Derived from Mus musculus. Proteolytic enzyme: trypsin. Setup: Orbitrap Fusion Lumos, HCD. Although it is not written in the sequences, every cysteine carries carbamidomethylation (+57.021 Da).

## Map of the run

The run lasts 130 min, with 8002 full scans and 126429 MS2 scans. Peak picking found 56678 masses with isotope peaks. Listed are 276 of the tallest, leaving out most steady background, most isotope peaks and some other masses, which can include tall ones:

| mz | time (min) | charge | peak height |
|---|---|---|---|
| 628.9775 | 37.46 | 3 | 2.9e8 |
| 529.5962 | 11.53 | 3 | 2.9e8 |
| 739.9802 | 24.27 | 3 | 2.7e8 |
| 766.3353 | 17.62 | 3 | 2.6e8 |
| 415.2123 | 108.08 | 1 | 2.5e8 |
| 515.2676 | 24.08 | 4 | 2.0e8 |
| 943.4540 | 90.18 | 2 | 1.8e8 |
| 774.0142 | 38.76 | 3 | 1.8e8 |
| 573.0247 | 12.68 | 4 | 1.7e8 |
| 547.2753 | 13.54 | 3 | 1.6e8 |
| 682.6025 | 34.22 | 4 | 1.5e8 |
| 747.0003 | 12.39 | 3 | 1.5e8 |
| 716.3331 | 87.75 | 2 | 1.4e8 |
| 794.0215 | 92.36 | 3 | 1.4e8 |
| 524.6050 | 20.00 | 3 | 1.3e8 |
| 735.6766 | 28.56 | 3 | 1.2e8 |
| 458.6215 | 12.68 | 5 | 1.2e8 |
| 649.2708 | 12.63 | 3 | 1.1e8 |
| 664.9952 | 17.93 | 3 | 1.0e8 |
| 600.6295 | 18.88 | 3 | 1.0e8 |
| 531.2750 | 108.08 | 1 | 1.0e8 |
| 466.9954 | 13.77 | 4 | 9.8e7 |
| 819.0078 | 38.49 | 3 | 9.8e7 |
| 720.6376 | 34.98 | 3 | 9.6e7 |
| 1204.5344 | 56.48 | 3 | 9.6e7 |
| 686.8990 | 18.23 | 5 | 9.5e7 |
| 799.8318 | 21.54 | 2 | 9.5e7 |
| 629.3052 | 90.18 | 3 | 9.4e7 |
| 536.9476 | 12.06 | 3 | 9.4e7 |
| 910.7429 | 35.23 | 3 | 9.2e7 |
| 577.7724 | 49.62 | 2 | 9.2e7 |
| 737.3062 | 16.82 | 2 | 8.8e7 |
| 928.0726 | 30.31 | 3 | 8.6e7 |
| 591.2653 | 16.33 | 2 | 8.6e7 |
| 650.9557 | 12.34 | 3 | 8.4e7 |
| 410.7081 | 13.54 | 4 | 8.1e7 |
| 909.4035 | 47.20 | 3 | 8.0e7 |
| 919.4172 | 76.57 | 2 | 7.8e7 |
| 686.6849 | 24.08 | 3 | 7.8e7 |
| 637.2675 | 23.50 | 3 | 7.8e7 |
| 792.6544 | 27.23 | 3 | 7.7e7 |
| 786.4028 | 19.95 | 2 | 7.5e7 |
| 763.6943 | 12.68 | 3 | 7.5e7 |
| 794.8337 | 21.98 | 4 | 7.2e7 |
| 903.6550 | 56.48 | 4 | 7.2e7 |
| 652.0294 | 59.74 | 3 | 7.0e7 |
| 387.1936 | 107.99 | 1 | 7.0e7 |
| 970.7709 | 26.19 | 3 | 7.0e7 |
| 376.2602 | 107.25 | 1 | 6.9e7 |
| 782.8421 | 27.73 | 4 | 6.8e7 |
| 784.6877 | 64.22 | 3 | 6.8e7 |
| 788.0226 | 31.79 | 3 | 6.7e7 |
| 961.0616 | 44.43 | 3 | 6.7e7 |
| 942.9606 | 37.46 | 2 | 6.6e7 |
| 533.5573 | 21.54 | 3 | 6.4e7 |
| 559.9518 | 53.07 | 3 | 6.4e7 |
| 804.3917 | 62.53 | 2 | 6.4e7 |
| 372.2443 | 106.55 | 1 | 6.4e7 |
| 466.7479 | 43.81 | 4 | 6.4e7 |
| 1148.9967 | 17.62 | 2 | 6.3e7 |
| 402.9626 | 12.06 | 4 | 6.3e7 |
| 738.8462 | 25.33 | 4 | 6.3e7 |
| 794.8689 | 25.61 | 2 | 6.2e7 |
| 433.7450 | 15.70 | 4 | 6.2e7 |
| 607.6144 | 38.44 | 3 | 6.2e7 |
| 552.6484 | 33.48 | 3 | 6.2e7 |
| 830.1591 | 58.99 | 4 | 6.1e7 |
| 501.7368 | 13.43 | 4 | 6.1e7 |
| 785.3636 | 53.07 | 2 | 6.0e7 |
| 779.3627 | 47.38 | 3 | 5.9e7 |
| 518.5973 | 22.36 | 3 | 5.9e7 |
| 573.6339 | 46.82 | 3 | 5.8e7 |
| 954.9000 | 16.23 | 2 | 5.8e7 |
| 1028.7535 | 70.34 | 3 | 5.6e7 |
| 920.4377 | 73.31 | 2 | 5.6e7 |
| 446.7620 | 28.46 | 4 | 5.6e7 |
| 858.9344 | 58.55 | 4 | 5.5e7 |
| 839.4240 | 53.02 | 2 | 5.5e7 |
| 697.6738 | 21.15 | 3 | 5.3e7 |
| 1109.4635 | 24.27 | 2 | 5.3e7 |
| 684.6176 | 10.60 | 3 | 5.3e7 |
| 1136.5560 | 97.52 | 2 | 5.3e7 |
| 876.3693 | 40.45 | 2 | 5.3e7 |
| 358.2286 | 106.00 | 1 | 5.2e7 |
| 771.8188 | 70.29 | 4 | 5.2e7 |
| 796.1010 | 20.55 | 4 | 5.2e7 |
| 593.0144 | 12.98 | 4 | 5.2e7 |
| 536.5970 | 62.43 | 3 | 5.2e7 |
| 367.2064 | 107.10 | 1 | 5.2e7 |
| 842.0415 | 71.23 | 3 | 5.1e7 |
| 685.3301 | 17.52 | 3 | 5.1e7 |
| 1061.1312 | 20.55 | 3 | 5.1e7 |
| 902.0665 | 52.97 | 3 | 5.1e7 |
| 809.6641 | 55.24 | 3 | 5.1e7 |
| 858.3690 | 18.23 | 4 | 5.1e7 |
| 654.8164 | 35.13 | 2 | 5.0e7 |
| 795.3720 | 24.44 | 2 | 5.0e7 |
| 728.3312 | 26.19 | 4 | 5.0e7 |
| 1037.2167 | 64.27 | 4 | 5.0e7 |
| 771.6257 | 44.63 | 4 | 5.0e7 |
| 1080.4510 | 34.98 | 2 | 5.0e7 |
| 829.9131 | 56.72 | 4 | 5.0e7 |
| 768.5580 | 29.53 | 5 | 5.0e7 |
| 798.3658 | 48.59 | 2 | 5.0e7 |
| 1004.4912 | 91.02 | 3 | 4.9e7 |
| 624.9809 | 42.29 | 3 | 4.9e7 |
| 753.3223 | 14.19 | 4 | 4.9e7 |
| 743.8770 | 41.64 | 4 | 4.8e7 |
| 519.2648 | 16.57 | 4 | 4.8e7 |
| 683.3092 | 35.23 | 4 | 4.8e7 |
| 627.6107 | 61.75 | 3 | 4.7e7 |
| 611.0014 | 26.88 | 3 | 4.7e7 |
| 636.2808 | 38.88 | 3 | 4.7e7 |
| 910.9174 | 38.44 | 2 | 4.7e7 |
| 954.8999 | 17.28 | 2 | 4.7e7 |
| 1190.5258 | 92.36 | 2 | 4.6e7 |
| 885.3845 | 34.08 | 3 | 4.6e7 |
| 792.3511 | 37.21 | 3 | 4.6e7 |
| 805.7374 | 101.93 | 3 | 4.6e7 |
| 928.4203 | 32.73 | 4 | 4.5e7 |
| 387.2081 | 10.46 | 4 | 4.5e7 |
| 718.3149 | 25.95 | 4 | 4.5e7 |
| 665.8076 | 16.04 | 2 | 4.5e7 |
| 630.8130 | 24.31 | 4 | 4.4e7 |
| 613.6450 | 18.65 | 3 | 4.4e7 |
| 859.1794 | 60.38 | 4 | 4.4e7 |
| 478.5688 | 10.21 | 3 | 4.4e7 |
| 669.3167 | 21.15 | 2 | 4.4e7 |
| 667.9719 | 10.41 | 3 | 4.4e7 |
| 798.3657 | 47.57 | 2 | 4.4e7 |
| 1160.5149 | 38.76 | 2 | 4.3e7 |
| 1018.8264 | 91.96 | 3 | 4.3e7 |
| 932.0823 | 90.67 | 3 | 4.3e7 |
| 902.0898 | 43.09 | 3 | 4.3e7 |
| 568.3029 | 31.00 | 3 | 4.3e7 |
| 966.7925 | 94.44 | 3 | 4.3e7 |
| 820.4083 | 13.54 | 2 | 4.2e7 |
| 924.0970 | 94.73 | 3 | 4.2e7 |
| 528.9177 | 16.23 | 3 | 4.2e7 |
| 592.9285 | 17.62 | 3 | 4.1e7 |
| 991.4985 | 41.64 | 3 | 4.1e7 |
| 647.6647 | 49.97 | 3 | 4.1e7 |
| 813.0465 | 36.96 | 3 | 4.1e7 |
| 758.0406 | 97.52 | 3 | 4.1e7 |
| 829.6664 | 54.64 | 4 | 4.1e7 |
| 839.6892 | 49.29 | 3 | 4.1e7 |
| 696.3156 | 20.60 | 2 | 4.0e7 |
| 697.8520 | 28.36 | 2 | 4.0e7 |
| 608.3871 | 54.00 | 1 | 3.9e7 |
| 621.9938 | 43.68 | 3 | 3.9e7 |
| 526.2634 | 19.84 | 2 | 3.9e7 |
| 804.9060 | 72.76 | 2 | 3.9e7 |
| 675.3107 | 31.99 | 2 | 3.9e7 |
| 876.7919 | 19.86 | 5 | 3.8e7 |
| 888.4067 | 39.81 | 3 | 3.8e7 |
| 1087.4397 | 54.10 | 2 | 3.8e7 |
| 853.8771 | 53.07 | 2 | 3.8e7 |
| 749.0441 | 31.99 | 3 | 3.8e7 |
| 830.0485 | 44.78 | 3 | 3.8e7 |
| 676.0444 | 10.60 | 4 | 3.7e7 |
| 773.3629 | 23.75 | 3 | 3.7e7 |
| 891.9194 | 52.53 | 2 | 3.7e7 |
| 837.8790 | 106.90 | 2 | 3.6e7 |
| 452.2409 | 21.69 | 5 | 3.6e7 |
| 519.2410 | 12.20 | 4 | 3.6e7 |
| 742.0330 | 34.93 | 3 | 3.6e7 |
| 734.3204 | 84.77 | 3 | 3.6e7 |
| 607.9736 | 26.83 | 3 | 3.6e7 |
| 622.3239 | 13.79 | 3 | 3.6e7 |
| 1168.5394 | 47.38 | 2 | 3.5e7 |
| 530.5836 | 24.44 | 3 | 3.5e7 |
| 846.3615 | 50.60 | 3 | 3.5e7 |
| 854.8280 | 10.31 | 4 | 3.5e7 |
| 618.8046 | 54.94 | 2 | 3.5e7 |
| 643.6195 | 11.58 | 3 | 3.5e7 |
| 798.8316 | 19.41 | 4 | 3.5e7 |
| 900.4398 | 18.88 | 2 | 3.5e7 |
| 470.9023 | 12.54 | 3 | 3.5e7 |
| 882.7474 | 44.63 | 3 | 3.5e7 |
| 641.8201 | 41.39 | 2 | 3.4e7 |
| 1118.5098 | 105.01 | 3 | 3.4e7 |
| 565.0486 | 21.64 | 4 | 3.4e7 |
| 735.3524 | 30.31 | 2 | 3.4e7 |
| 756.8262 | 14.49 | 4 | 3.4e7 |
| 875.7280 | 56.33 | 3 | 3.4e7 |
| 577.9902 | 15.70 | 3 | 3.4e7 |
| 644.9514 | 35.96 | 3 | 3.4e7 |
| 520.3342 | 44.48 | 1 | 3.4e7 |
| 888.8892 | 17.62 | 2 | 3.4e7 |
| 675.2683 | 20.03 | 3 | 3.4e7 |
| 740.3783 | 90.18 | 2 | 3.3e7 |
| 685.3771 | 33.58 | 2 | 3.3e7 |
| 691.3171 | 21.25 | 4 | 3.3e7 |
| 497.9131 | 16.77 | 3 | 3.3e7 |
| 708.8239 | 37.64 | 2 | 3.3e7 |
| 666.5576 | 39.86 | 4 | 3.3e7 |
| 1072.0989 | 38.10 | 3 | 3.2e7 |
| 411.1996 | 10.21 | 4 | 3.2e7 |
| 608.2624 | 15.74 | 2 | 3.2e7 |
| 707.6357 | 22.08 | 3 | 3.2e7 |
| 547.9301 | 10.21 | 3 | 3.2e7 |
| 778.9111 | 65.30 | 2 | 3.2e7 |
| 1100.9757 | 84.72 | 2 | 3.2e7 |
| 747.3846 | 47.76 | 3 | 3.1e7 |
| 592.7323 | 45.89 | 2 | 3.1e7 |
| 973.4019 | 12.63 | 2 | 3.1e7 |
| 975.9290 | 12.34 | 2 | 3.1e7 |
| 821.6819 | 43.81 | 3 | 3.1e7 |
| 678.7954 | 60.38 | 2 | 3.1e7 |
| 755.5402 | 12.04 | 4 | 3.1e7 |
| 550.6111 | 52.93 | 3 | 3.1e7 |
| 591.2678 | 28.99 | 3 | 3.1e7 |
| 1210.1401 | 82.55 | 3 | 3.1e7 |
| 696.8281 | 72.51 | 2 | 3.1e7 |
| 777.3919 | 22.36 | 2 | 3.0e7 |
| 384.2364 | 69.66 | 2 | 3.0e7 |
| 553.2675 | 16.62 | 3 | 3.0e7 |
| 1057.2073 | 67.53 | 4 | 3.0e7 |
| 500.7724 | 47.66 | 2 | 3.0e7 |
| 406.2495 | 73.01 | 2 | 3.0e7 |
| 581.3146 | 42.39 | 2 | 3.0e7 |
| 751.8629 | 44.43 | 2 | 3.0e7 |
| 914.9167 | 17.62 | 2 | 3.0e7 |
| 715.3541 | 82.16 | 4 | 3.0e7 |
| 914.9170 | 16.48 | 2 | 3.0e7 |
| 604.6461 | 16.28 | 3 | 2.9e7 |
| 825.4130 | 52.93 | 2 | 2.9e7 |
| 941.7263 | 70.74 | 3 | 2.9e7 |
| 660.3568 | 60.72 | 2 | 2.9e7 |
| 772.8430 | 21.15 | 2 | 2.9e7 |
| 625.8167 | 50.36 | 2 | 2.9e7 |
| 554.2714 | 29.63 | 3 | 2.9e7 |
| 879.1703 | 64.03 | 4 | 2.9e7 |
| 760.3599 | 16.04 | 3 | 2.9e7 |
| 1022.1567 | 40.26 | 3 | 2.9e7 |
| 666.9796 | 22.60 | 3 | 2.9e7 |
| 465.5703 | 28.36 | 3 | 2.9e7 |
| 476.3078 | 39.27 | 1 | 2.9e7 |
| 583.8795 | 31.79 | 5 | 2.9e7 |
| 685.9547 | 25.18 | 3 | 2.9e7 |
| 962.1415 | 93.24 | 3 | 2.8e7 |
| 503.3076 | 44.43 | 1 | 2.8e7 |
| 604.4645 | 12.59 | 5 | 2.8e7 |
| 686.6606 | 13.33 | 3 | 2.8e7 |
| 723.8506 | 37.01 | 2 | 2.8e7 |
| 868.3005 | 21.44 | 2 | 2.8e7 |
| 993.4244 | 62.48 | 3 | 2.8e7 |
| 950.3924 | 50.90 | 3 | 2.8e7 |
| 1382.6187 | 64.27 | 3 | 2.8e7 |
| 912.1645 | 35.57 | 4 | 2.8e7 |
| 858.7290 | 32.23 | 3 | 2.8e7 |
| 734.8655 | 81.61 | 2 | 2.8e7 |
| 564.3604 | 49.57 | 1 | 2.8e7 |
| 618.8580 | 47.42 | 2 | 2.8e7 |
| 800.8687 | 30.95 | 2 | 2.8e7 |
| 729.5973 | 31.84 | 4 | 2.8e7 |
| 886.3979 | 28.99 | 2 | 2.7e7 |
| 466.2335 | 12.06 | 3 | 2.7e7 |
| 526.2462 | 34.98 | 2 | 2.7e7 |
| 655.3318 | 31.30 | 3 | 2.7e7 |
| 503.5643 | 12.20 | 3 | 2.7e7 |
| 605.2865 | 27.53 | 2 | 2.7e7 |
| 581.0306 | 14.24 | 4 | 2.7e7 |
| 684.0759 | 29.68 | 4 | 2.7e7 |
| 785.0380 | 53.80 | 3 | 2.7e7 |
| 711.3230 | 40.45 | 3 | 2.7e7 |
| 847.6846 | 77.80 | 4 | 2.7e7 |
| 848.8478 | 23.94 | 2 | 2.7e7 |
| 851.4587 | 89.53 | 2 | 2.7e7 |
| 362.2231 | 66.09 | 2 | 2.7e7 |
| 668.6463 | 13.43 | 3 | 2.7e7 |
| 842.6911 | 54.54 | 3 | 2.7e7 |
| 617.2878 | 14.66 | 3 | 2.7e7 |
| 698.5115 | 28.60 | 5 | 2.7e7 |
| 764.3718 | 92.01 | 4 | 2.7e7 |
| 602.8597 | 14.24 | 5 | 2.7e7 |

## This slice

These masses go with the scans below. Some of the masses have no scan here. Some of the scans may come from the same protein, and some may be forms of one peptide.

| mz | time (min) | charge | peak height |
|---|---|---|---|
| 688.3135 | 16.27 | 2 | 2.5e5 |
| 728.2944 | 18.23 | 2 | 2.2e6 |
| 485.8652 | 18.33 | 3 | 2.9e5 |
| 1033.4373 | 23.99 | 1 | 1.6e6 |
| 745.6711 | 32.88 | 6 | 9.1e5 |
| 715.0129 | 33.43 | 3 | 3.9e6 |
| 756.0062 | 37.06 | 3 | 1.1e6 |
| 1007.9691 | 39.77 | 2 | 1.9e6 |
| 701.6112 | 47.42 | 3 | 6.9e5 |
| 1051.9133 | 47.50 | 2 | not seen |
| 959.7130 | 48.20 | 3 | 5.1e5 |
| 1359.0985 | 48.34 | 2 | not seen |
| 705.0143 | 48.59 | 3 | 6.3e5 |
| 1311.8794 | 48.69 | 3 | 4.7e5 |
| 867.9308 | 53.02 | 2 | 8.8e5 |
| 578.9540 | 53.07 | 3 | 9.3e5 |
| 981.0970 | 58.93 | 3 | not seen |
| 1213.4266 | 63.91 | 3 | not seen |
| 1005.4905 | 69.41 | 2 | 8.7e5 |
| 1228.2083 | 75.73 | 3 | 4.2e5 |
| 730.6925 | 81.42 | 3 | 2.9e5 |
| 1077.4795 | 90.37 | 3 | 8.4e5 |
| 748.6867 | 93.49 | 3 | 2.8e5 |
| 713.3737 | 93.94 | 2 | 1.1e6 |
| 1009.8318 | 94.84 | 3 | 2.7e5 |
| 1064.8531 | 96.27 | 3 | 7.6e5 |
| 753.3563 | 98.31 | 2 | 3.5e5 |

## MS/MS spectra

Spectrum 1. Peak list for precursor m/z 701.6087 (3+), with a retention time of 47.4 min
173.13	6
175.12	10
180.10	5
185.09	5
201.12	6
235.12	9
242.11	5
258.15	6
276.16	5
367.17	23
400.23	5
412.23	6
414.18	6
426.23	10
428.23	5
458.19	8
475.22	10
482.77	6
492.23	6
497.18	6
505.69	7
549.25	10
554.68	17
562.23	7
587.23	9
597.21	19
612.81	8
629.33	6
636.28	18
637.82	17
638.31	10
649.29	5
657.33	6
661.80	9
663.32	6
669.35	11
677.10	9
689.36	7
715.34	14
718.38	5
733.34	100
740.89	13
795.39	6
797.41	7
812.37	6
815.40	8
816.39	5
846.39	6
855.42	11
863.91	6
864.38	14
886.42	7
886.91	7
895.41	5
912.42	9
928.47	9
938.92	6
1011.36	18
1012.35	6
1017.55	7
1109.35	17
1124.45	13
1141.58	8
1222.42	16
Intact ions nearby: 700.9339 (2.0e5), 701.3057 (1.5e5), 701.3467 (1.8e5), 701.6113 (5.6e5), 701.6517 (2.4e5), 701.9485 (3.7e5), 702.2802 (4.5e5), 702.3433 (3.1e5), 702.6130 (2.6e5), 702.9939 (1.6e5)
What it could be:
* QSS(ph)FPHCSDLMPSGSEEK | 30%
* QSSFPHCS(ph)DLMPSGSEEK | 30%
* QS(ph)SFPHCSDLMPSGSEEK | 25%
The site of the modification is ambiguous.
From: Potassium voltage-gated channel subfamily A member 4 (Kcna4, Q61423)
Fragment matches (first sequence): y(2) at 276.16, y(4) at 492.23, y(5) at 549.25, y(6) at 636.28, y(7) at 733.34, y(7)++ at 367.17, y(8) at 864.38, y(2)-H2O at 258.15, b(9)-NH3 at 1109.35, b(9)-H2O++ at 554.68, b(10)-NH3 at 1222.42, int. PSG at 242.11, int. PSGSE at 458.19, int. PSGSEE at 587.23, int. PHCSD at 597.21

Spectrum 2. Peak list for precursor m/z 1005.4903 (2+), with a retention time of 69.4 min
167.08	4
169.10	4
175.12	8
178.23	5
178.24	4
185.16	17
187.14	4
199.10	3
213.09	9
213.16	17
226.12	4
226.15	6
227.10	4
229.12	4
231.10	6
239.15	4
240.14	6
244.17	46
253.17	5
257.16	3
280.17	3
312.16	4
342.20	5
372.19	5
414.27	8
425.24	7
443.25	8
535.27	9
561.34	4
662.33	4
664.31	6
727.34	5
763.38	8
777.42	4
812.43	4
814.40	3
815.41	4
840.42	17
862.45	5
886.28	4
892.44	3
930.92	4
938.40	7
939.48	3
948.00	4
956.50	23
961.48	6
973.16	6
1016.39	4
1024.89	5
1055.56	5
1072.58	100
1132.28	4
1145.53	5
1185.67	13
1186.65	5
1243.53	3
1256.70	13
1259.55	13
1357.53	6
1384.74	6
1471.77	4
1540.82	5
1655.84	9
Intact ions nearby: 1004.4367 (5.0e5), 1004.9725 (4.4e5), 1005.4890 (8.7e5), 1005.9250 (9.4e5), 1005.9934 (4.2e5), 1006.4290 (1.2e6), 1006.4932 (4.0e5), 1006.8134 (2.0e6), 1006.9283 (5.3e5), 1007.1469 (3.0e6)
What it could be:
* KQDS(ph)SQAIPLVVESCIR | 75%
* KQDSS(ph)QAIPLVVESCIR | 25%
The site of the modification is ambiguous.
From: SLIT-ROBO Rho GTPase-activating protein 2 (Srgap2, Q91Z67)
Fragment matches (first sequence): y(1) at 175.12, y(4) at 535.27, y(5) at 664.31, y(6) at 763.38, y(7) at 862.45, y(9) at 1072.58, y(10) at 1185.67, y(11) at 1256.70, y(12) at 1384.74, y(13) at 1471.77, b(2) at 257.16, b(3) at 372.19, b(8) at 938.40, y(9)-NH3 at 1055.56, y(14)-H3PO4 at 1540.82, y(15)-H3PO4 at 1655.84, y(16)-H3PO4++ at 892.44, b(2)-H2O at 239.15, b(2)-NH3 at 240.14, b(7)-H3PO4 at 727.34, b(8)-H3PO4 at 840.42, precursor-H3PO4++ at 956.50, int. LV-CO at 185.16, int. LV at 213.16, int. VE at 229.12

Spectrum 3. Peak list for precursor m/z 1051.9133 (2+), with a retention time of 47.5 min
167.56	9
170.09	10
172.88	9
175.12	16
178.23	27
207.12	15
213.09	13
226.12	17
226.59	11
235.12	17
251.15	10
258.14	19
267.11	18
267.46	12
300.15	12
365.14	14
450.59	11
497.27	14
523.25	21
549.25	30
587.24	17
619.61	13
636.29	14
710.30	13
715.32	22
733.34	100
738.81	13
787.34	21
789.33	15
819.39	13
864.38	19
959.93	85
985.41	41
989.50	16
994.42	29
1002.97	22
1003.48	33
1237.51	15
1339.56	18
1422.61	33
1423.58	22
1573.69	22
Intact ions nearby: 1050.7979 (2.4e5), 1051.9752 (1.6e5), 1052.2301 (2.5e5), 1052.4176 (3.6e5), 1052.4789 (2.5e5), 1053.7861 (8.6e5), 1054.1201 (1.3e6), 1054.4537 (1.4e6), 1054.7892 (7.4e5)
What it could be:
* QS(ph)SFPHCSDLMPSGSEEK | 55%
* QSS(ph)FPHCSDLMPSGSEEK | 35%
The site of the modification is ambiguous.
From: Potassium voltage-gated channel subfamily A member 4 (Kcna4, Q61423)
Fragment matches (first sequence): y(5) at 549.25, y(6) at 636.29, y(7) at 733.34, y(8) at 864.38, y(12) at 1339.56, y(13)++ at 738.81, y(14) at 1573.69, y(14)++ at 787.34, y(2)-H2O at 258.14, y(7)-H2O at 715.32, int. PHCSDL at 710.30

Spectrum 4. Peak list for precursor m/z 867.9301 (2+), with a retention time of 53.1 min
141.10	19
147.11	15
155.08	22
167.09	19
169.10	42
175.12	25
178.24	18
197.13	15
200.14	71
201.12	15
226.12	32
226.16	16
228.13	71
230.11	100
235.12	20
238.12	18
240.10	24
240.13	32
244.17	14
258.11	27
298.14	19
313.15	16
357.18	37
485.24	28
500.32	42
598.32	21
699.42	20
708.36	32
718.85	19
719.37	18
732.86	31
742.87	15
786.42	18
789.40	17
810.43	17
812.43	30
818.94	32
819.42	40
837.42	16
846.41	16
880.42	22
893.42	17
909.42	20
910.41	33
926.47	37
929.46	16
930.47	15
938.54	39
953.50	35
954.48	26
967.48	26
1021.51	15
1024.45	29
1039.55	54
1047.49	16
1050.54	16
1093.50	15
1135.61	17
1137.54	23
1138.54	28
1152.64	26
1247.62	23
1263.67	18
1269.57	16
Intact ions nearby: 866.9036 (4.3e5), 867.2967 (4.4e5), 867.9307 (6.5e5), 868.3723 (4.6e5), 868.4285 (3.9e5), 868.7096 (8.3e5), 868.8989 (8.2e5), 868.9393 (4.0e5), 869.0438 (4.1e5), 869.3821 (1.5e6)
What it could be:
* NLEQILNGGES(ph)PKQK | 99%
From: Striatin-3 (Strn3, Q9ERG2)
Fragment matches: y(1) at 147.11, y(4) at 500.32, y(8) at 910.41, y(9) at 1024.45, y(10) at 1137.54, b(2) at 228.13, b(3) at 357.18, b(4) at 485.24, b(5) at 598.32, y(8)-H3PO4 at 812.43, y(9)-H3PO4 at 926.47, y(10)-H3PO4 at 1039.55, y(11)-H3PO4 at 1152.64, b(10)-H2O at 1050.54, a(2) at 200.14, precursor-H3PO4++ at 818.94, y(10) isotope at 1138.54

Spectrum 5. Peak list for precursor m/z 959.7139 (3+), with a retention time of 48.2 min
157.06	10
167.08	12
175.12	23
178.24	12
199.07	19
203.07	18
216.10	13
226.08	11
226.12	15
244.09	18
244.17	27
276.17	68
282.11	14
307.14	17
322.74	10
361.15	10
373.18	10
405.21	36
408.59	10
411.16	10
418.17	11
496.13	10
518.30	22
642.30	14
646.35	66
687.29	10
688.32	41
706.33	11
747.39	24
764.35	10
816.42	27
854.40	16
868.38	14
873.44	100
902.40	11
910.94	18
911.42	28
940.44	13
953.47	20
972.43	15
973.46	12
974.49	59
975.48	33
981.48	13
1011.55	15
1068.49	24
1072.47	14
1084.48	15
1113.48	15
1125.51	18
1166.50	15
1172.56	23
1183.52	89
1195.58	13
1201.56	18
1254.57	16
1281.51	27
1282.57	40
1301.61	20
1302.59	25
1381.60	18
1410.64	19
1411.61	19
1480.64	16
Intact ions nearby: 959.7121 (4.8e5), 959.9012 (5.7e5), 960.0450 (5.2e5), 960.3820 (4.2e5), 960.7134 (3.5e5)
What it could be:
* SDISERPS(ph)VDDVES(ph)ETGS(ph)TGALETR | 75%
* SDIS(ph)ERPSVDDVES(ph)ETGS(ph)TGALETR | 15%
The site of the modification is ambiguous.
From: Phospholipid transfer protein C2CD2L (C2cd2l, Q80X80)
Fragment matches (first sequence): y(1) at 175.12, y(2) at 276.17, y(3) at 405.21, y(4) at 518.30, y(6) at 646.35, y(7) at 747.39, y(10) at 1072.47, b(2) at 203.07, b(6) at 688.32, b(11) at 1281.51, y(8)-H3PO4 at 816.42, y(9)-H3PO4 at 873.44, y(10)-H3PO4 at 974.49, b(8)-H3PO4 at 854.40, b(9)-H3PO4 at 953.47, b(10)-H3PO4 at 1068.49, b(11)-H3PO4 at 1183.52, b(13)-H3PO4++ at 706.33, int. SER at 373.18

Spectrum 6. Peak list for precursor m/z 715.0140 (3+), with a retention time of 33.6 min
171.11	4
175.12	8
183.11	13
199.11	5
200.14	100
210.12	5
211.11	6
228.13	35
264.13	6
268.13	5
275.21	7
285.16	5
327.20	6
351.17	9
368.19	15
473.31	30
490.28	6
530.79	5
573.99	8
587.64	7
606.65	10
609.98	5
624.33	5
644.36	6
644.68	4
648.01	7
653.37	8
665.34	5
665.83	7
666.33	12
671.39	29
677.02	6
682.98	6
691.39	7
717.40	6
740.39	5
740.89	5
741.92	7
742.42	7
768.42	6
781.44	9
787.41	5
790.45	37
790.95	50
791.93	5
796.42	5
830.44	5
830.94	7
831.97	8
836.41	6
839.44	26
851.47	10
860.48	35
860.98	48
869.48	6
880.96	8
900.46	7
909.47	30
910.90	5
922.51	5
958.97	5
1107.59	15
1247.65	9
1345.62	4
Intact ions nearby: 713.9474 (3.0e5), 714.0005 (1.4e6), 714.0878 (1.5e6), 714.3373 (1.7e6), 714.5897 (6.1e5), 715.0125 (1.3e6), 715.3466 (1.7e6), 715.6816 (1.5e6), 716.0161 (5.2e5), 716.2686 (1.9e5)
What it could be:
* NLGT(ph)PTSSTPRPSIT(ph)PTKK | 25%
* NLGT(ph)PTS(ph)STPRPSITPTKK | 25%
* NLGT(ph)PTSS(ph)TPRPSITPTKK | 15%
* NLGT(ph)PTSSTPRPS(ph)ITPTKK | 10%
The site of the modification is ambiguous.
From: Phospholipid transfer protein C2CD2L (C2cd2l, Q80X80), if the peptide is right
Fragment matches (first sequence): y(2) at 275.21, y(4) at 473.31, y(9) at 1107.59, y(13)++ at 740.39, y(15)++ at 839.44, b(2) at 228.13, b(3) at 285.16, y(13)-H3PO4++ at 691.39, y(14)-H3PO4++ at 741.92, y(15)-H3PO4++ at 790.45, y(15)-H2O++ at 830.44, y(16)-H3PO4++ at 880.96, y(17)-H3PO4++ at 909.47, b(2)-H2O at 210.12, b(2)-NH3 at 211.11, b(3)-NH3 at 268.13, b(4)-H3PO4 at 368.19, a(2) at 200.14, int. LG at 171.11, int. PT at 199.11, int. PTK at 327.20, y(13)++ isotope at 740.89, y(14)-H3PO4++ isotope at 742.42, y(15)-H3PO4++ isotope at 790.95, y(15)-H2O++ isotope at 830.94

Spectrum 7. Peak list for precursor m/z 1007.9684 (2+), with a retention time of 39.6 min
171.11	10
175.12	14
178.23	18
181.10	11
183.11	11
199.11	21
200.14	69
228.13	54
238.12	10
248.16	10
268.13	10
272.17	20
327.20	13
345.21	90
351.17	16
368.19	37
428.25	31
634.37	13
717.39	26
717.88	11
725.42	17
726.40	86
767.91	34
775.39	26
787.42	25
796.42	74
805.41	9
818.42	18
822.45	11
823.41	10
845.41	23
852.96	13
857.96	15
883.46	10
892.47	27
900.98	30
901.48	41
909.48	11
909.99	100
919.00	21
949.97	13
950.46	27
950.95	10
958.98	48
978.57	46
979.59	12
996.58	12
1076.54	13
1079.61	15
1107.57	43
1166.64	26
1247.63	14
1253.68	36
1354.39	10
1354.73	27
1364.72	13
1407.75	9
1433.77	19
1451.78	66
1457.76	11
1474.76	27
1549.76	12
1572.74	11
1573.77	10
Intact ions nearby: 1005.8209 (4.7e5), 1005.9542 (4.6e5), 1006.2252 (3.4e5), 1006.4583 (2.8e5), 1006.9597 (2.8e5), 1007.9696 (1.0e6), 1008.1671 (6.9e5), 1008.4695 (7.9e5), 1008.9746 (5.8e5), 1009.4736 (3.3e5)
What it could be:
* NLGT(ph)PTSSTPRPSIT(ph)PTK | 95%
From: Phospholipid transfer protein C2CD2L (C2cd2l, Q80X80)
Fragment matches: y(2) at 248.16, y(3) at 345.21, y(7) at 823.41, y(9) at 1076.54, y(14) at 1549.76, y(14)++ at 775.39, y(17)++ at 950.95, b(2) at 228.13, y(3)-H2O at 327.20, y(4)-H3PO4 at 428.25, y(7)-H3PO4 at 725.42, y(9)-H3PO4 at 978.57, y(10)-H3PO4 at 1079.61, y(11)-H3PO4 at 1166.64, y(12)-H3PO4 at 1253.68, y(13)-H3PO4 at 1354.73, y(14)-H3PO4 at 1451.78, y(14)-H3PO4++ at 726.40, y(16)-H3PO4++ at 845.41, b(3)-NH3 at 268.13, b(4)-H3PO4 at 368.19, b(15)-H3PO4 at 1572.74, a(2) at 200.14, precursor-H3PO4++ at 958.98, int. LG at 171.11, int. PT-H2O at 181.10, int. PT at 199.11

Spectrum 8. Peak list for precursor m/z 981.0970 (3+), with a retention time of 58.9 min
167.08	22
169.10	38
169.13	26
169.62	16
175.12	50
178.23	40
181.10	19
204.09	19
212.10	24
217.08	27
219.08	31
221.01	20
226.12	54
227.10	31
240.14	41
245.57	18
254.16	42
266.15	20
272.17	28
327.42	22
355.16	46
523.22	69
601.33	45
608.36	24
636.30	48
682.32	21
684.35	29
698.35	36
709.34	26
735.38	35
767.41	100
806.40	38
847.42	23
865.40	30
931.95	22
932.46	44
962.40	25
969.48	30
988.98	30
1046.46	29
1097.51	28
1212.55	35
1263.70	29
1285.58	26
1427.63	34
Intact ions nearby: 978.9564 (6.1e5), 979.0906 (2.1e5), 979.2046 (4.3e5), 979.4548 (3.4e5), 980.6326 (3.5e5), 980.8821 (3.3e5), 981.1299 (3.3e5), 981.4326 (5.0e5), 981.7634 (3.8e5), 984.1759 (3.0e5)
What it could be:
* RPVSVS(ph)PS(ph)SSQEISENQYAVICSEK | 30%
* RPVSVS(ph)PSS(ph)SQEISENQYAVICSEK | 25%
* RPVSVS(ph)PSSS(ph)QEISENQYAVICSEK | 20%
The site of the modification is ambiguous.
From: Syntaxin-binding protein 5 (Stxbp5, Q8K400), if the peptide is right
Fragment matches (first sequence): y(4) at 523.22, y(5) at 636.30, y(6) at 735.38, y(7) at 806.40, y(8) at 969.48, y(9) at 1097.51, y(12) at 1427.63, b(2) at 254.16, b(6)-H3PO4 at 608.36, b(10)-H3PO4 at 1046.46

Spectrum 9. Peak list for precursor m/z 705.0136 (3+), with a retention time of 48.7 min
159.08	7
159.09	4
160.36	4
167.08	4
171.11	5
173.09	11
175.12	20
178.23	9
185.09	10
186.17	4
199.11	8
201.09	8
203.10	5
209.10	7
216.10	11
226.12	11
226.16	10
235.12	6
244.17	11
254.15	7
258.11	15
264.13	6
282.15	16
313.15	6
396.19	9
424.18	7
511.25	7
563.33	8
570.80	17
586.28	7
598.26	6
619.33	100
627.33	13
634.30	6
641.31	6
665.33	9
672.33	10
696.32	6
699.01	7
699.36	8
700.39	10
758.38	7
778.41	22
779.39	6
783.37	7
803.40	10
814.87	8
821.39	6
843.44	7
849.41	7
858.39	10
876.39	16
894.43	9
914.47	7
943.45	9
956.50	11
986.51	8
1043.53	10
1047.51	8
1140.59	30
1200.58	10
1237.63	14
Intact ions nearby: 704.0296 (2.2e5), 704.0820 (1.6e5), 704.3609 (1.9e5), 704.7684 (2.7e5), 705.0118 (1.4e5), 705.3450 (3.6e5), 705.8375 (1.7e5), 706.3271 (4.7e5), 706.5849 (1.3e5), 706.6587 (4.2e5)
What it could be:
* TPKDS(ph)PGIPPSANAHQLFR | 90%
* T(ph)PKDSPGIPPSANAHQLFR | 5%
The site of the modification is ambiguous.
From: Ribosomal protein S6 kinase alpha-3 (Rps6ka3, P18654)
Fragment matches (first sequence): y(1) at 175.12, y(4) at 563.33, y(5) at 700.39, y(8) at 956.50, y(9) at 1043.53, y(10) at 1140.59, y(10)++ at 570.80, y(11) at 1237.63, y(11)++ at 619.33, b(2) at 199.11, b(8) at 876.39, b(5)-H3PO4 at 511.25, b(7)-H3PO4 at 665.33, b(8)-H3PO4 at 778.41, a(2) at 171.11, precursor-H2O+++ at 699.01, int. SA at 159.08, int. PS-H2O at 167.08, int. PS at 185.09, int. AH at 209.10, int. PK at 226.16, int. PPS-H2O at 264.13, int. PPS at 282.15

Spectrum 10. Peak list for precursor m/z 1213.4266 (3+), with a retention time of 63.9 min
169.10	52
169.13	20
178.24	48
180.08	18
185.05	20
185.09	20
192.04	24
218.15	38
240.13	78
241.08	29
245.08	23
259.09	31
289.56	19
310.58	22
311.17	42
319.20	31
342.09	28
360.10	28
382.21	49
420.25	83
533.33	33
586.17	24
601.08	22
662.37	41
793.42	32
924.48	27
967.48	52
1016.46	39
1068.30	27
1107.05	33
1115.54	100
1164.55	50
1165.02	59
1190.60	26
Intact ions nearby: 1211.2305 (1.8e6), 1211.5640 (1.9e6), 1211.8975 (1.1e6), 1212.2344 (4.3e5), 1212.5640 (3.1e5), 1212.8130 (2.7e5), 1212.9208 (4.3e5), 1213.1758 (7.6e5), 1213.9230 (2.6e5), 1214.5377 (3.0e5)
What it could be: no reliable match

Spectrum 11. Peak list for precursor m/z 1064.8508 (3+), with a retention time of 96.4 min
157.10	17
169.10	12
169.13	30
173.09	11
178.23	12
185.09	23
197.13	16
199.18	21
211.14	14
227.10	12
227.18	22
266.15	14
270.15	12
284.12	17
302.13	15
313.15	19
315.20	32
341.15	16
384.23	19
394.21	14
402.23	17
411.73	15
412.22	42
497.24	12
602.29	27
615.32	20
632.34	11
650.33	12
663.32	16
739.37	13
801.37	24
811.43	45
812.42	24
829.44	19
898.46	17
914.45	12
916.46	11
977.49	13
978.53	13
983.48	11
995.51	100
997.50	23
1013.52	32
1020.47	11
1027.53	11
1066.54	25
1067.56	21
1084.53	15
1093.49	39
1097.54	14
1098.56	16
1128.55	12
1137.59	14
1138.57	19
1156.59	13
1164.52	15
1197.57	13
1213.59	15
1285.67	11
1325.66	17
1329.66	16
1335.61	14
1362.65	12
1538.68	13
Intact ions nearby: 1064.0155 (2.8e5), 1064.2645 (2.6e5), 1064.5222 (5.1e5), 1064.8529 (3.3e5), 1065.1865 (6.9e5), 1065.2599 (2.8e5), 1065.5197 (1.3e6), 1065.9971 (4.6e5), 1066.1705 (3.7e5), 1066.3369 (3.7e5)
What it could be:
* GASPVPESSLTADLLSVDAFAAPSPAS(ph)TASPAK | 30%
* GASPVPESSLTADLLSVDAFAAPSPASTAS(ph)PAK | 20%
* GASPVPESSLTADLLSVDAFAAPS(ph)PASTASPAK | 20%
* GASPVPESSLTADLLSVDAFAAPSPAST(ph)ASPAK | 20%
The site of the modification is ambiguous.
From: Clathrin coat assembly protein AP180 (Snap91, Q61548)
Fragment matches (first sequence): y(3) at 315.20, y(4) at 402.23, y(11) at 1093.49, y(12) at 1164.52, b(4) at 313.15, b(5) at 412.22, b(12) at 1097.54, b(14) at 1325.66, y(4)-H2O at 384.23, y(9)-H3PO4 at 811.43, y(10)-H3PO4 at 898.46, y(11)-H3PO4 at 995.51, y(12)-H3PO4 at 1066.54, y(13)-H3PO4 at 1137.59, b(5)-H2O at 394.21, int. SVD-H2O at 284.12, int. SVD at 302.13

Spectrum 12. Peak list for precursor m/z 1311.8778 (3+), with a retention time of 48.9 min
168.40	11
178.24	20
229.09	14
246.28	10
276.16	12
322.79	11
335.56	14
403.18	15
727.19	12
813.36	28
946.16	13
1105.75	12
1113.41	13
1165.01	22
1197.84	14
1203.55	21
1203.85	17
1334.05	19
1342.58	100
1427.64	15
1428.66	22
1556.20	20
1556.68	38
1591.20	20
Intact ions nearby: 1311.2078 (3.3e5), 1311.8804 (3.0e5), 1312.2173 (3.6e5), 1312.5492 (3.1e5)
What it could be:
* NNPSQDS(ph)PCGLPEEGTLSETDRETCEQASTESATR | 50%
* NNPS(ph)QDSPCGLPEEGTLSETDRETCEQASTESATR | 10%
The site of the modification is ambiguous.
From: DDB1- and CUL4-associated factor 6 (Dcaf6, Q9DC22), if the peptide is right
Fragment matches (first sequence): y(2) at 276.16, y(14)++ at 813.36, y(21)++ at 1165.01, y(24)++ at 1342.58, y(26)++ at 1427.64, b(2) at 229.09, y(8)-NH3++ at 403.18, y(24)-NH3++ at 1334.05

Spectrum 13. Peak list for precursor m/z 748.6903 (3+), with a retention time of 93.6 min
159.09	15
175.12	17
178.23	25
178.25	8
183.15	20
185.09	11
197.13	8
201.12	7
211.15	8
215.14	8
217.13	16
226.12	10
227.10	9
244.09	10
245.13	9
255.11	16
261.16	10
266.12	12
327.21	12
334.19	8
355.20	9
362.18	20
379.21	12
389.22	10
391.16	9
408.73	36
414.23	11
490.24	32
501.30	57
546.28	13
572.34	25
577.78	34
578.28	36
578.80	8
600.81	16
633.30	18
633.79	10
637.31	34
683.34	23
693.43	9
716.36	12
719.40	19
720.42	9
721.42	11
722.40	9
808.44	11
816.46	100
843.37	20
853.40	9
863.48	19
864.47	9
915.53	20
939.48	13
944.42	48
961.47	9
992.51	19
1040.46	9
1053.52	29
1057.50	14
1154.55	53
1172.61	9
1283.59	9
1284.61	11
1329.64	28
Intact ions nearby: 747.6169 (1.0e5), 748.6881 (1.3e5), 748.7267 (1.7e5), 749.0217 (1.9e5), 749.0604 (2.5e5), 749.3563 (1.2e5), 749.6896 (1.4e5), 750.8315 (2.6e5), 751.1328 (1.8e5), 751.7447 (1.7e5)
What it could be:
* (ac)-S(ph)LHQFLLEPITCHAWNR | 99%
From: Actin-related protein 2/3 complex subunit 1A (Arpc1a, Q9R0Q6)
Fragment matches: y(1) at 175.12, y(4) at 546.28, y(5) at 683.34, y(6) at 843.37, y(7) at 944.42, y(8) at 1057.50, y(9) at 1154.55, y(9)++ at 577.78, y(10) at 1283.59, y(15)++ at 961.47, y(10)-H2O++ at 633.30, y(10)-NH3++ at 633.79, b(3)-H3PO4 at 362.18, b(4)-H3PO4 at 490.24, b(5)-H3PO4 at 637.31, b(7)-H3PO4 at 863.48, b(8)-H3PO4 at 992.51, int. LHQ at 379.21, int. QFL at 389.22, W immonium at 159.09, y(9)++ isotope at 578.28

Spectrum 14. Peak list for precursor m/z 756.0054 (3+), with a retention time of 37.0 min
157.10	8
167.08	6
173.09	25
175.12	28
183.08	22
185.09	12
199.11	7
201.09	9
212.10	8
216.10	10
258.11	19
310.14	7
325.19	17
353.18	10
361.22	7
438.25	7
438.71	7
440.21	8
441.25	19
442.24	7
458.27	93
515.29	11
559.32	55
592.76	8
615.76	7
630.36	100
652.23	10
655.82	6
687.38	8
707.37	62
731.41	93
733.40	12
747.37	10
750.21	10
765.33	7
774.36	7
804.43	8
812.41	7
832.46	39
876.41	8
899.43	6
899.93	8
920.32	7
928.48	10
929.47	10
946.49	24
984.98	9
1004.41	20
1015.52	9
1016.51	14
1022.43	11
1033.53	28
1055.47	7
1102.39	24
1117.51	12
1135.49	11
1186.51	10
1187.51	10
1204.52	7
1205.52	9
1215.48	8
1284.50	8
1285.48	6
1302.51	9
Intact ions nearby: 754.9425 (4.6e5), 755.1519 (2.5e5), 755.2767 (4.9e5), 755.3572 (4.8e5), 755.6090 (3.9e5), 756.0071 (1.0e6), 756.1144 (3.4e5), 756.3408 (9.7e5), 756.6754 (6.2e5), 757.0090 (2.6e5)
What it could be:
* EAGLS(ph)QSHDDLSNTTATPSVR | 55%
* EAGLSQS(ph)HDDLSNTTATPSVR | 45%
The site of the modification is ambiguous.
From: Phospholipid transfer protein C2CD2L (C2cd2l, Q80X80)
Fragment matches (first sequence): y(1) at 175.12, y(3) at 361.22, y(4) at 458.27, y(5) at 559.32, y(6) at 630.36, y(7) at 731.41, y(8) at 832.46, y(9) at 946.49, y(10) at 1033.53, b(2) at 201.09, b(3) at 258.11, y(4)-NH3 at 441.25, y(9)-H2O at 928.48, y(9)-NH3 at 929.47, y(10)-H2O at 1015.52, y(17)-H3PO4++ at 899.43, b(2)-H2O at 183.08, b(4)-H2O at 353.18, b(5)-H3PO4 at 440.21, b(10)-H3PO4 at 1022.43, b(10)-H2O at 1102.39, b(11)-H3PO4 at 1135.49, b(11)-H2O at 1215.48, b(12)-H2O at 1302.51, a(2) at 173.09, int. PS-CO at 157.10, int. PS-H2O at 167.08, int. PS at 185.09, int. TP at 199.11, int. QS at 216.10, y(17)-H3PO4++ isotope at 899.93

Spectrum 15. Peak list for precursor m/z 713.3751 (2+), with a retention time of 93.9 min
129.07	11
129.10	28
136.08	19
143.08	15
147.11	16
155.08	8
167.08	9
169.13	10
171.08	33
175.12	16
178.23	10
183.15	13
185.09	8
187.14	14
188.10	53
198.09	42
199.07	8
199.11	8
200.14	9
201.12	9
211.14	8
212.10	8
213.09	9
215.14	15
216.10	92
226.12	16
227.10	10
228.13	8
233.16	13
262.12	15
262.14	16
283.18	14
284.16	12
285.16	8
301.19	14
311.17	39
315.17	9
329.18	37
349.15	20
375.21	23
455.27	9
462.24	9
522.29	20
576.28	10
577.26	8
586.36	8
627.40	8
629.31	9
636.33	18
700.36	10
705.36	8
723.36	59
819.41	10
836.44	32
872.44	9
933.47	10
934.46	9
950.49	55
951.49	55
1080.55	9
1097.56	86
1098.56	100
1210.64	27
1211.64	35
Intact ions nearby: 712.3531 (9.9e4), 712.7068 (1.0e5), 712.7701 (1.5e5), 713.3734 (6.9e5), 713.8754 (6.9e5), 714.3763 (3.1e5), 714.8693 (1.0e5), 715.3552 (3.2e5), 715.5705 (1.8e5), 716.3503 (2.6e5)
What it could be:
* NTLFNLSNFLDK | 99%
From: Clathrin coat assembly protein AP180 (Snap91, Q61548) (or a close relative)
Fragment matches: y(1) at 147.11, y(2) at 262.14, y(4) at 522.29, y(5) at 636.33, y(6) at 723.36, y(7) at 836.44, y(8) at 950.49, y(9) at 1097.56, y(10) at 1210.64, b(2) at 216.10, b(3) at 329.18, y(1)-H2O at 129.10, y(6)-H2O at 705.36, y(8)-NH3 at 933.47, b(2)-H2O at 198.09, b(2)-NH3 at 199.07, b(3)-H2O at 311.17, a(2) at 188.10, a(3) at 301.19, int. TL-CO at 187.14, int. NL-CO at 200.14, int. LS at 201.12, int. TL at 215.14, int. NL at 228.13, int. FN at 262.12, int. SNF at 349.15, int. FNLS at 462.24, y(8) isotope at 951.49, y(9) isotope at 1098.56, y(10) isotope at 1211.64

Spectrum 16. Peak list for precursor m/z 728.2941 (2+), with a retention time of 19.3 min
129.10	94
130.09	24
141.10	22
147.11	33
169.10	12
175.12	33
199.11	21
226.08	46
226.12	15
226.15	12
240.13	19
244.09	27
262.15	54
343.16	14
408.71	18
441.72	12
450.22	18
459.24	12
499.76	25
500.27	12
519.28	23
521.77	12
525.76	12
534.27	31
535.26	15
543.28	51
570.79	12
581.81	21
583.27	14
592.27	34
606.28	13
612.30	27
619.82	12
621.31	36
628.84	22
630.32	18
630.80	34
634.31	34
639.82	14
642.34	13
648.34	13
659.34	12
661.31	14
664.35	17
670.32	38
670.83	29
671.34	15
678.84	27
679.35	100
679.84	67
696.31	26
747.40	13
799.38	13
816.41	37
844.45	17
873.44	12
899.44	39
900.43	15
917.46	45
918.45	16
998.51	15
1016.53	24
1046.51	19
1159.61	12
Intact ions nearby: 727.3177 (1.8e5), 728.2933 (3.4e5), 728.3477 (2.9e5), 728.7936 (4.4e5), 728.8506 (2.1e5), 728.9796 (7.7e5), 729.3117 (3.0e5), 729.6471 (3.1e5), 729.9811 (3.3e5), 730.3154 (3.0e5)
What it could be:
* SSS(ph)VTS(ph)IDKESR | 85%
* S(ph)SSVTS(ph)IDKESR | 10%
* SS(ph)SVTS(ph)IDKESR | 5%
The site of the modification is ambiguous.
From: Syntaxin-binding protein 5 (Stxbp5, Q8K400)
Fragment matches (first sequence): y(1) at 175.12, y(2) at 262.15, y(4) at 519.28, y(5) at 634.31, y(6) at 747.40, y(7)-H3PO4 at 816.41, y(7)-H3PO4++ at 408.71, y(8)-H3PO4 at 917.46, y(8)-H3PO4++ at 459.24, y(9)-H3PO4 at 1016.53, y(10)-H3PO4++ at 592.27, b(3)-H3PO4 at 244.09

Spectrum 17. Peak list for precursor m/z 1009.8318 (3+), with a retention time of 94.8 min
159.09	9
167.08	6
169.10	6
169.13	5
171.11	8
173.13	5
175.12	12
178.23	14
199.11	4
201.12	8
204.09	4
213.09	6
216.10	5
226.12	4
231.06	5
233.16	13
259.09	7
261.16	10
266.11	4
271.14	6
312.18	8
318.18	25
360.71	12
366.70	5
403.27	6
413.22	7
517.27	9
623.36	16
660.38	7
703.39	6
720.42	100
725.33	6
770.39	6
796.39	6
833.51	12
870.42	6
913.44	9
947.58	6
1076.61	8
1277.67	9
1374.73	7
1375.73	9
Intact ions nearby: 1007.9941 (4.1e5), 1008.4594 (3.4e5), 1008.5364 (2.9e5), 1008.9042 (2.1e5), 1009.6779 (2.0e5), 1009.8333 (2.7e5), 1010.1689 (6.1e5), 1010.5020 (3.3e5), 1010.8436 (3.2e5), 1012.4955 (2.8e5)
What it could be:
* LFGLEGPGSASSVGGGLS(ph)PSDELLPPLTHR | 80%
From: Transmembrane protein 151B (Tmem151b, Q68FE7), if the peptide is right
Fragment matches: y(1) at 175.12, y(2) at 312.18, y(3) at 413.22, y(5) at 623.36, y(6) at 720.42, y(6)++ at 360.71, y(7) at 833.51, y(11) at 1277.67, y(12) at 1374.73, y(17)++ at 913.44, b(2) at 261.16, b(3) at 318.18, y(6)-NH3 at 703.39, a(2) at 233.16, int. GL at 171.11, int. GSA at 216.10, int. VGGG at 271.14, y(12) isotope at 1375.73

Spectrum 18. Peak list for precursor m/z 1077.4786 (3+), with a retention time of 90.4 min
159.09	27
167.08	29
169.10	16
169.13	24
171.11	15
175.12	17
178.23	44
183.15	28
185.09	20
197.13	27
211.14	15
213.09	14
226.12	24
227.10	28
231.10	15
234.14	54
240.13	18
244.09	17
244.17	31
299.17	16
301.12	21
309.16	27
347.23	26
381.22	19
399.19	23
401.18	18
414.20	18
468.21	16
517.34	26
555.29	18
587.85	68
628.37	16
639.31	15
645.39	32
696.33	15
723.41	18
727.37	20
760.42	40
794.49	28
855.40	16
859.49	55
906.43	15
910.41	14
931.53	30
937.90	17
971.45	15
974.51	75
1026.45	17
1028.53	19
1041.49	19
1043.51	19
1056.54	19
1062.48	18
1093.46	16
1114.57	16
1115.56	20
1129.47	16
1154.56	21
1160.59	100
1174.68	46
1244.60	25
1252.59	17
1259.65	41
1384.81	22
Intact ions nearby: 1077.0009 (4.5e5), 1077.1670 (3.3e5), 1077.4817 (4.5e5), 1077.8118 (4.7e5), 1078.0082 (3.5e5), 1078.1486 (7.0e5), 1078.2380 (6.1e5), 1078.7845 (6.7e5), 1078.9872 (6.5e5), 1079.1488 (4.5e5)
What it could be:
* SSGDGTEWDKDDLS(ph)PTAEVWDVDQGLISK | 35%
* S(ph)SGDGTEWDKDDLSPTAEVWDVDQGLISK | 20%
* SS(ph)GDGTEWDKDDLSPTAEVWDVDQGLISK | 15%
* SSGDGT(ph)EWDKDDLSPTAEVWDVDQGLISK | 15%
The site of the modification is ambiguous.
From: Striatin-3 (Strn3, Q9ERG2)
Fragment matches (first sequence): y(2) at 234.14, y(3) at 347.23, y(5) at 517.34, y(6) at 645.39, y(7) at 760.42, y(8) at 859.49, y(9) at 974.51, y(10) at 1160.59, y(11) at 1259.65, y(6)-NH3 at 628.37, int. QGL at 299.17, int. PTAE at 399.19, int. VWD at 401.18, int. DQGL at 414.20, W immonium at 159.09

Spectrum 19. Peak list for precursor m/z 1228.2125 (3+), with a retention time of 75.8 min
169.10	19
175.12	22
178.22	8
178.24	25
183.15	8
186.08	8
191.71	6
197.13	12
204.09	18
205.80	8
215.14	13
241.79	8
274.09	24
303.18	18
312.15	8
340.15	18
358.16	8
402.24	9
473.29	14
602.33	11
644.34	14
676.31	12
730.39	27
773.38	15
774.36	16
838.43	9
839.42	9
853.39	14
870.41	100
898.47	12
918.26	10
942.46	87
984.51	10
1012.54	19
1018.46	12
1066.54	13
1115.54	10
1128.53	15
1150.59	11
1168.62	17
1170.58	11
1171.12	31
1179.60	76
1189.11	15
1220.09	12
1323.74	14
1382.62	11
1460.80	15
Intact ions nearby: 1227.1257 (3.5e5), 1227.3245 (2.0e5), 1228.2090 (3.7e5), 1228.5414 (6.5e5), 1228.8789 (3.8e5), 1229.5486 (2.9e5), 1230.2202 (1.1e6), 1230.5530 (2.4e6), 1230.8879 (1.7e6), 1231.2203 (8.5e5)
What it could be:
* GPS(ph)PLVTM(ox)TPAVPAVTPVDEESS(ph)DGEPDQEAVQR with an M+1 precursor | 10%
* GPS(ph)PLVTM(ox)TPAVPAVT(ph)PVDEESSDGEPDQEAVQR with an M+1 precursor | 5%
* GPS(ph)PLVTM(ox)T(ph)PAVPAVTPVDEESSDGEPDQEAVQR with an M+1 precursor | 5%
* GPS(ph)PLVTM(ox)TPAVPAVTPVDEES(ph)SDGEPDQEAVQR with an M+1 precursor | 5%
The site of the modification is ambiguous.
From: Serine/threonine-protein kinase SIK3 (Sik3, Q6P4S6), if the peptide is right
Fragment matches (first sequence): y(1) at 175.12, y(2) at 303.18, y(3) at 402.24, y(4) at 473.29, y(5) at 602.33, y(6) at 730.39, y(8) at 942.46, y(10) at 1128.53

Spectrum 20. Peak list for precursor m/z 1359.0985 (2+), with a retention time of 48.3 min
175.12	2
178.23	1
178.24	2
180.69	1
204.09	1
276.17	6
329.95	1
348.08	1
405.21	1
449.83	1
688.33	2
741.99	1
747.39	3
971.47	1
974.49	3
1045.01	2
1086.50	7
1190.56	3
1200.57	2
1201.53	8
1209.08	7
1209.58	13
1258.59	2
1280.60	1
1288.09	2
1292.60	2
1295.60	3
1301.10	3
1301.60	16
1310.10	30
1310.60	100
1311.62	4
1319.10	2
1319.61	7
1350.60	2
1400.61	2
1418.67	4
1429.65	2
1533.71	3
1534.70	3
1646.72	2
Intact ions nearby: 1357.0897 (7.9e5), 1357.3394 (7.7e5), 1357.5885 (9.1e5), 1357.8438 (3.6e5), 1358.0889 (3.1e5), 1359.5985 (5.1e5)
What it could be:
* SDISERPSVDDVESETGS(ph)TGALETR | 50%
* SDISERPSVDDVESET(ph)GSTGALETR | 35%
* SDISERPSVDDVES(ph)ETGSTGALETR | 10%
The site of the modification is ambiguous.
From: Phospholipid transfer protein C2CD2L (C2cd2l, Q80X80)
Fragment matches (first sequence): y(1) at 175.12, y(2) at 276.17, y(3) at 405.21, y(7) at 747.39, b(6) at 688.33, b(9) at 971.47, b(10) at 1086.50, b(11) at 1201.53, b(13) at 1429.65, y(10)-H3PO4 at 974.49, y(12)-H3PO4 at 1190.56, y(13)-H3PO4 at 1319.61, y(14)-H3PO4 at 1418.67, y(15)-H3PO4 at 1533.71, y(23)-H3PO4++ at 1209.08, precursor-H3PO4++ at 1310.10, y(23)-H3PO4++ isotope at 1209.58

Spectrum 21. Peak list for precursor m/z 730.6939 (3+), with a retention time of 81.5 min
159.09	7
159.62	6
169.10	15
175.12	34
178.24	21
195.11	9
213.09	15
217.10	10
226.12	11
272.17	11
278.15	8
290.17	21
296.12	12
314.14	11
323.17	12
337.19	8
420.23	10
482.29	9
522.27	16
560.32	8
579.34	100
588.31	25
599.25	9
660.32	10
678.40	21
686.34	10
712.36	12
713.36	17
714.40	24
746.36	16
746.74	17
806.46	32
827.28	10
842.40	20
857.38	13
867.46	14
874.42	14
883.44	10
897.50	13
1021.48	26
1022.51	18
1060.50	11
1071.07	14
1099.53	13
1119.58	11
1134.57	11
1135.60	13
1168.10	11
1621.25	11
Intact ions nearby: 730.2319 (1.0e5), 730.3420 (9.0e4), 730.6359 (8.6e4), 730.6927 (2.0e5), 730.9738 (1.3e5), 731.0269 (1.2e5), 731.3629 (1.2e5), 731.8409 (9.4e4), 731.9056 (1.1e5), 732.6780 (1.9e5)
What it could be:
* EAKSSFDLPDT(ph)LQVPGLHR | 55%
* EAKS(ph)SFDLPDTLQVPGLHR | 20%
* EAKSS(ph)FDLPDTLQVPGLHR | 15%
The site of the modification is ambiguous.
From: Voltage-dependent T-type calcium channel subunit alpha (Cacna1g, Q5SUF7)
Fragment matches (first sequence): y(1) at 175.12, y(4) at 482.29, y(5) at 579.34, y(5)++ at 290.17, y(6) at 678.40, y(7) at 806.46, y(12)++ at 713.36, y(18)-NH3++ at 1022.51

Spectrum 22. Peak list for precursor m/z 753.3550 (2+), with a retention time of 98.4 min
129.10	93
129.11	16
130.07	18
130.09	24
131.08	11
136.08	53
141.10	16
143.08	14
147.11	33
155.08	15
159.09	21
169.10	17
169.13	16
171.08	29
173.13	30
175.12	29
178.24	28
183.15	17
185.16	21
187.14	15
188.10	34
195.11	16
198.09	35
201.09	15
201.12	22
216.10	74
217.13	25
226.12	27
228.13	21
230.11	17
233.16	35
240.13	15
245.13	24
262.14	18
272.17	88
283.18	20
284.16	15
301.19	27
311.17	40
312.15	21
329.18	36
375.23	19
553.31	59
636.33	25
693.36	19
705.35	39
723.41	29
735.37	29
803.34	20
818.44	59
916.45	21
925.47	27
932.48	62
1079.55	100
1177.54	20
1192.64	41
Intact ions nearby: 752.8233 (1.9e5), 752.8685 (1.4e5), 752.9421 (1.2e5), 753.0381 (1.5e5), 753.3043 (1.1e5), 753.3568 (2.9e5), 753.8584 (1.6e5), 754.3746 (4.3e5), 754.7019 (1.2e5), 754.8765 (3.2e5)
Against scan 15, this peptide measures about 79.96 Da heavier. Recurring here: scan 15's b(2), b(3), y(1), y(2) and y(5). Moved by the same mass: scan 15's y(6) to 803.34, y(9) to 1177.54.
What it could be:
* NTLFNLS(ph)NFLDK | 99%
From: Clathrin coat assembly protein AP180 (Snap91, Q61548) (or a close relative)
Fragment matches: y(1) at 147.11, y(2) at 262.14, y(3) at 375.23, y(5) at 636.33, y(6) at 803.34, y(9) at 1177.54, b(2) at 216.10, b(3) at 329.18, y(1)-H2O at 129.10, y(1)-NH3 at 130.09, y(6)-H3PO4 at 705.35, y(7)-H3PO4 at 818.44, y(8)-H3PO4 at 932.48, y(9)-H3PO4 at 1079.55, y(10)-H3PO4 at 1192.64, b(2)-H2O at 198.09, b(3)-H2O at 311.17, b(3)-NH3 at 312.15, a(2) at 188.10, a(3) at 301.19, int. NL at 228.13

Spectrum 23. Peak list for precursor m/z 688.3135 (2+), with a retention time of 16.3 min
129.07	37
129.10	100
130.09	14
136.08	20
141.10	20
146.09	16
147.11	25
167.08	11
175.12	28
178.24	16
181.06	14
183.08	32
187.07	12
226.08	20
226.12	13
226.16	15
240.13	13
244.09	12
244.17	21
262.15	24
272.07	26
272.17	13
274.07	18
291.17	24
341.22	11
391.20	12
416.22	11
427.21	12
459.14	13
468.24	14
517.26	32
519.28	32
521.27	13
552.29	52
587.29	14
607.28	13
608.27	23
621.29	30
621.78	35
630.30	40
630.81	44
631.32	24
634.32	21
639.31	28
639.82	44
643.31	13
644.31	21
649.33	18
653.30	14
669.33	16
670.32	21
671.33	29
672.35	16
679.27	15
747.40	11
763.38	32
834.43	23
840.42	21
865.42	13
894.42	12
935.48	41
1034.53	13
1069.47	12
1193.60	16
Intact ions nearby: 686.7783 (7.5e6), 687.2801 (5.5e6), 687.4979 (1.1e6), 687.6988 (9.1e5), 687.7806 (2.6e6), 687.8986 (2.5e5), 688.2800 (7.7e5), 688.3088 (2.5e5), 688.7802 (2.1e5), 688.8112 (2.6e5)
Relative to scan 16, this peptide measures about 79.96 Da lighter. The peaks in common include scan 16's y(1), y(2), y(4), y(5) and y(6).
What it could be:
* SSS(ph)VTSIDKESR | 70%
* S(ph)SSVTSIDKESR | 20%
* SS(ph)SVTSIDKESR | 5%
The site of the modification is ambiguous.
From: Syntaxin-binding protein 5 (Stxbp5, Q8K400)
Fragment matches (first sequence): y(1) at 175.12, y(2) at 262.15, y(3) at 391.20, y(4) at 519.28, y(5) at 634.32, y(6) at 747.40, y(7) at 834.43, y(8) at 935.48, y(8)++ at 468.24, y(9) at 1034.53, y(10)-H3PO4++ at 552.29, b(3)-H3PO4 at 244.09, precursor-H3PO4++ at 639.31

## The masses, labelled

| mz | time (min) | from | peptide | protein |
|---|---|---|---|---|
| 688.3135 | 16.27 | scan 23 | SSS(ph)VTSIDKESR (site uncertain) | Stxbp5 |
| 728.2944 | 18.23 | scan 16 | SSS(ph)VTS(ph)IDKESR (site uncertain) | Stxbp5 |
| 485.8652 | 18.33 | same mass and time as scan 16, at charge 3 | SSS(ph)VTS(ph)IDKESR (site uncertain) | Stxbp5 |
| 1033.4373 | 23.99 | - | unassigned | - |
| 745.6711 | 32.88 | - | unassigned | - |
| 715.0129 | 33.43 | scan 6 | NLGT(ph)PTSSTPRPSIT(ph)PTKK (only a guess) | C2cd2l, if the peptide is right |
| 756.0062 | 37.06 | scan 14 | EAGLS(ph)QSHDDLSNTTATPSVR (site uncertain) | C2cd2l |
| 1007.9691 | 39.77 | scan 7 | NLGT(ph)PTSSTPRPSIT(ph)PTK | C2cd2l |
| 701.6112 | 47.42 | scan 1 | QSS(ph)FPHCSDLMPSGSEEK (site uncertain) | Kcna4 |
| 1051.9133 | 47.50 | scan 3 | QS(ph)SFPHCSDLMPSGSEEK (site uncertain) | Kcna4 |
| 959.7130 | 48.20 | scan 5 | SDISERPS(ph)VDDVES(ph)ETGS(ph)TGALETR (site uncertain) | C2cd2l |
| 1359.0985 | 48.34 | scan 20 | SDISERPSVDDVESETGS(ph)TGALETR (site uncertain) | C2cd2l |
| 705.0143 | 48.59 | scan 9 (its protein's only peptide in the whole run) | TPKDS(ph)PGIPPSANAHQLFR (site uncertain) | Rps6ka3 (rests on one peptide) |
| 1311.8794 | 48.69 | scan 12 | NNPSQDS(ph)PCGLPEEGTLSETDRETCEQASTESATR (only a guess) | Dcaf6, if the peptide is right |
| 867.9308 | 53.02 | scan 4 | NLEQILNGGES(ph)PKQK | Strn3 |
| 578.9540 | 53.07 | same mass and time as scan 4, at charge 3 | NLEQILNGGES(ph)PKQK | Strn3 |
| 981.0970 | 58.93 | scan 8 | RPVSVS(ph)PS(ph)SSQEISENQYAVICSEK (only a guess) | Stxbp5, if the peptide is right |
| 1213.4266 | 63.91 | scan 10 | unassigned | - |
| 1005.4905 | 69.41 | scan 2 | KQDS(ph)SQAIPLVVESCIR (site uncertain) | Srgap2 |
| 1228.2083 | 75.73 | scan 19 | GPS(ph)PLVTM(ox)TPAVPAVTPVDEESS(ph)DGEPDQEAVQR with an M+1 precursor (only a guess) | Sik3, if the peptide is right |
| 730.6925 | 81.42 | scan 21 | EAKSSFDLPDT(ph)LQVPGLHR (site uncertain) | Cacna1g |
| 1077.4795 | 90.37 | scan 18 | SSGDGTEWDKDDLS(ph)PTAEVWDVDQGLISK (site uncertain) | Strn3 |
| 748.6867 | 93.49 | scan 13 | (ac)-S(ph)LHQFLLEPITCHAWNR | Arpc1a |
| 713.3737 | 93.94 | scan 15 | NTLFNLSNFLDK | Snap91 (or a close relative) |
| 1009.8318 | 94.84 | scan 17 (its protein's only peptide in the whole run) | LFGLEGPGSASSVGGGLS(ph)PSDELLPPLTHR (uncertain) | Tmem151b, if the peptide is right (rests on one peptide) |
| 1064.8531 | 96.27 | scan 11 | GASPVPESSLTADLLSVDAFAAPSPAS(ph)TASPAK (site uncertain) | Snap91 |
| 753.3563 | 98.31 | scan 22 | NTLFNLS(ph)NFLDK | Snap91 (or a close relative) |

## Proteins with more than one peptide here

- Scans 4 and 18: 2 peptides of Striatin-3 (Strn3, Q9ERG2). These scans cover residues 219-233 and 321-349 of its 796 residues.
- Scans 5, 7, 14 and 20: 3 peptides of Phospholipid transfer protein C2CD2L (C2cd2l, Q80X80). These scans cover residues 414-431, 606-630 and 656-676 of its 706 residues. Scan 6 may belong here too.
- Scans 11, 15 and 22: 2 peptides of Clathrin coat assembly protein AP180 (Snap91, Q61548). These scans cover residues 101-112 and 598-630 of its 901 residues. 1 of the peptides could also come from a close relative.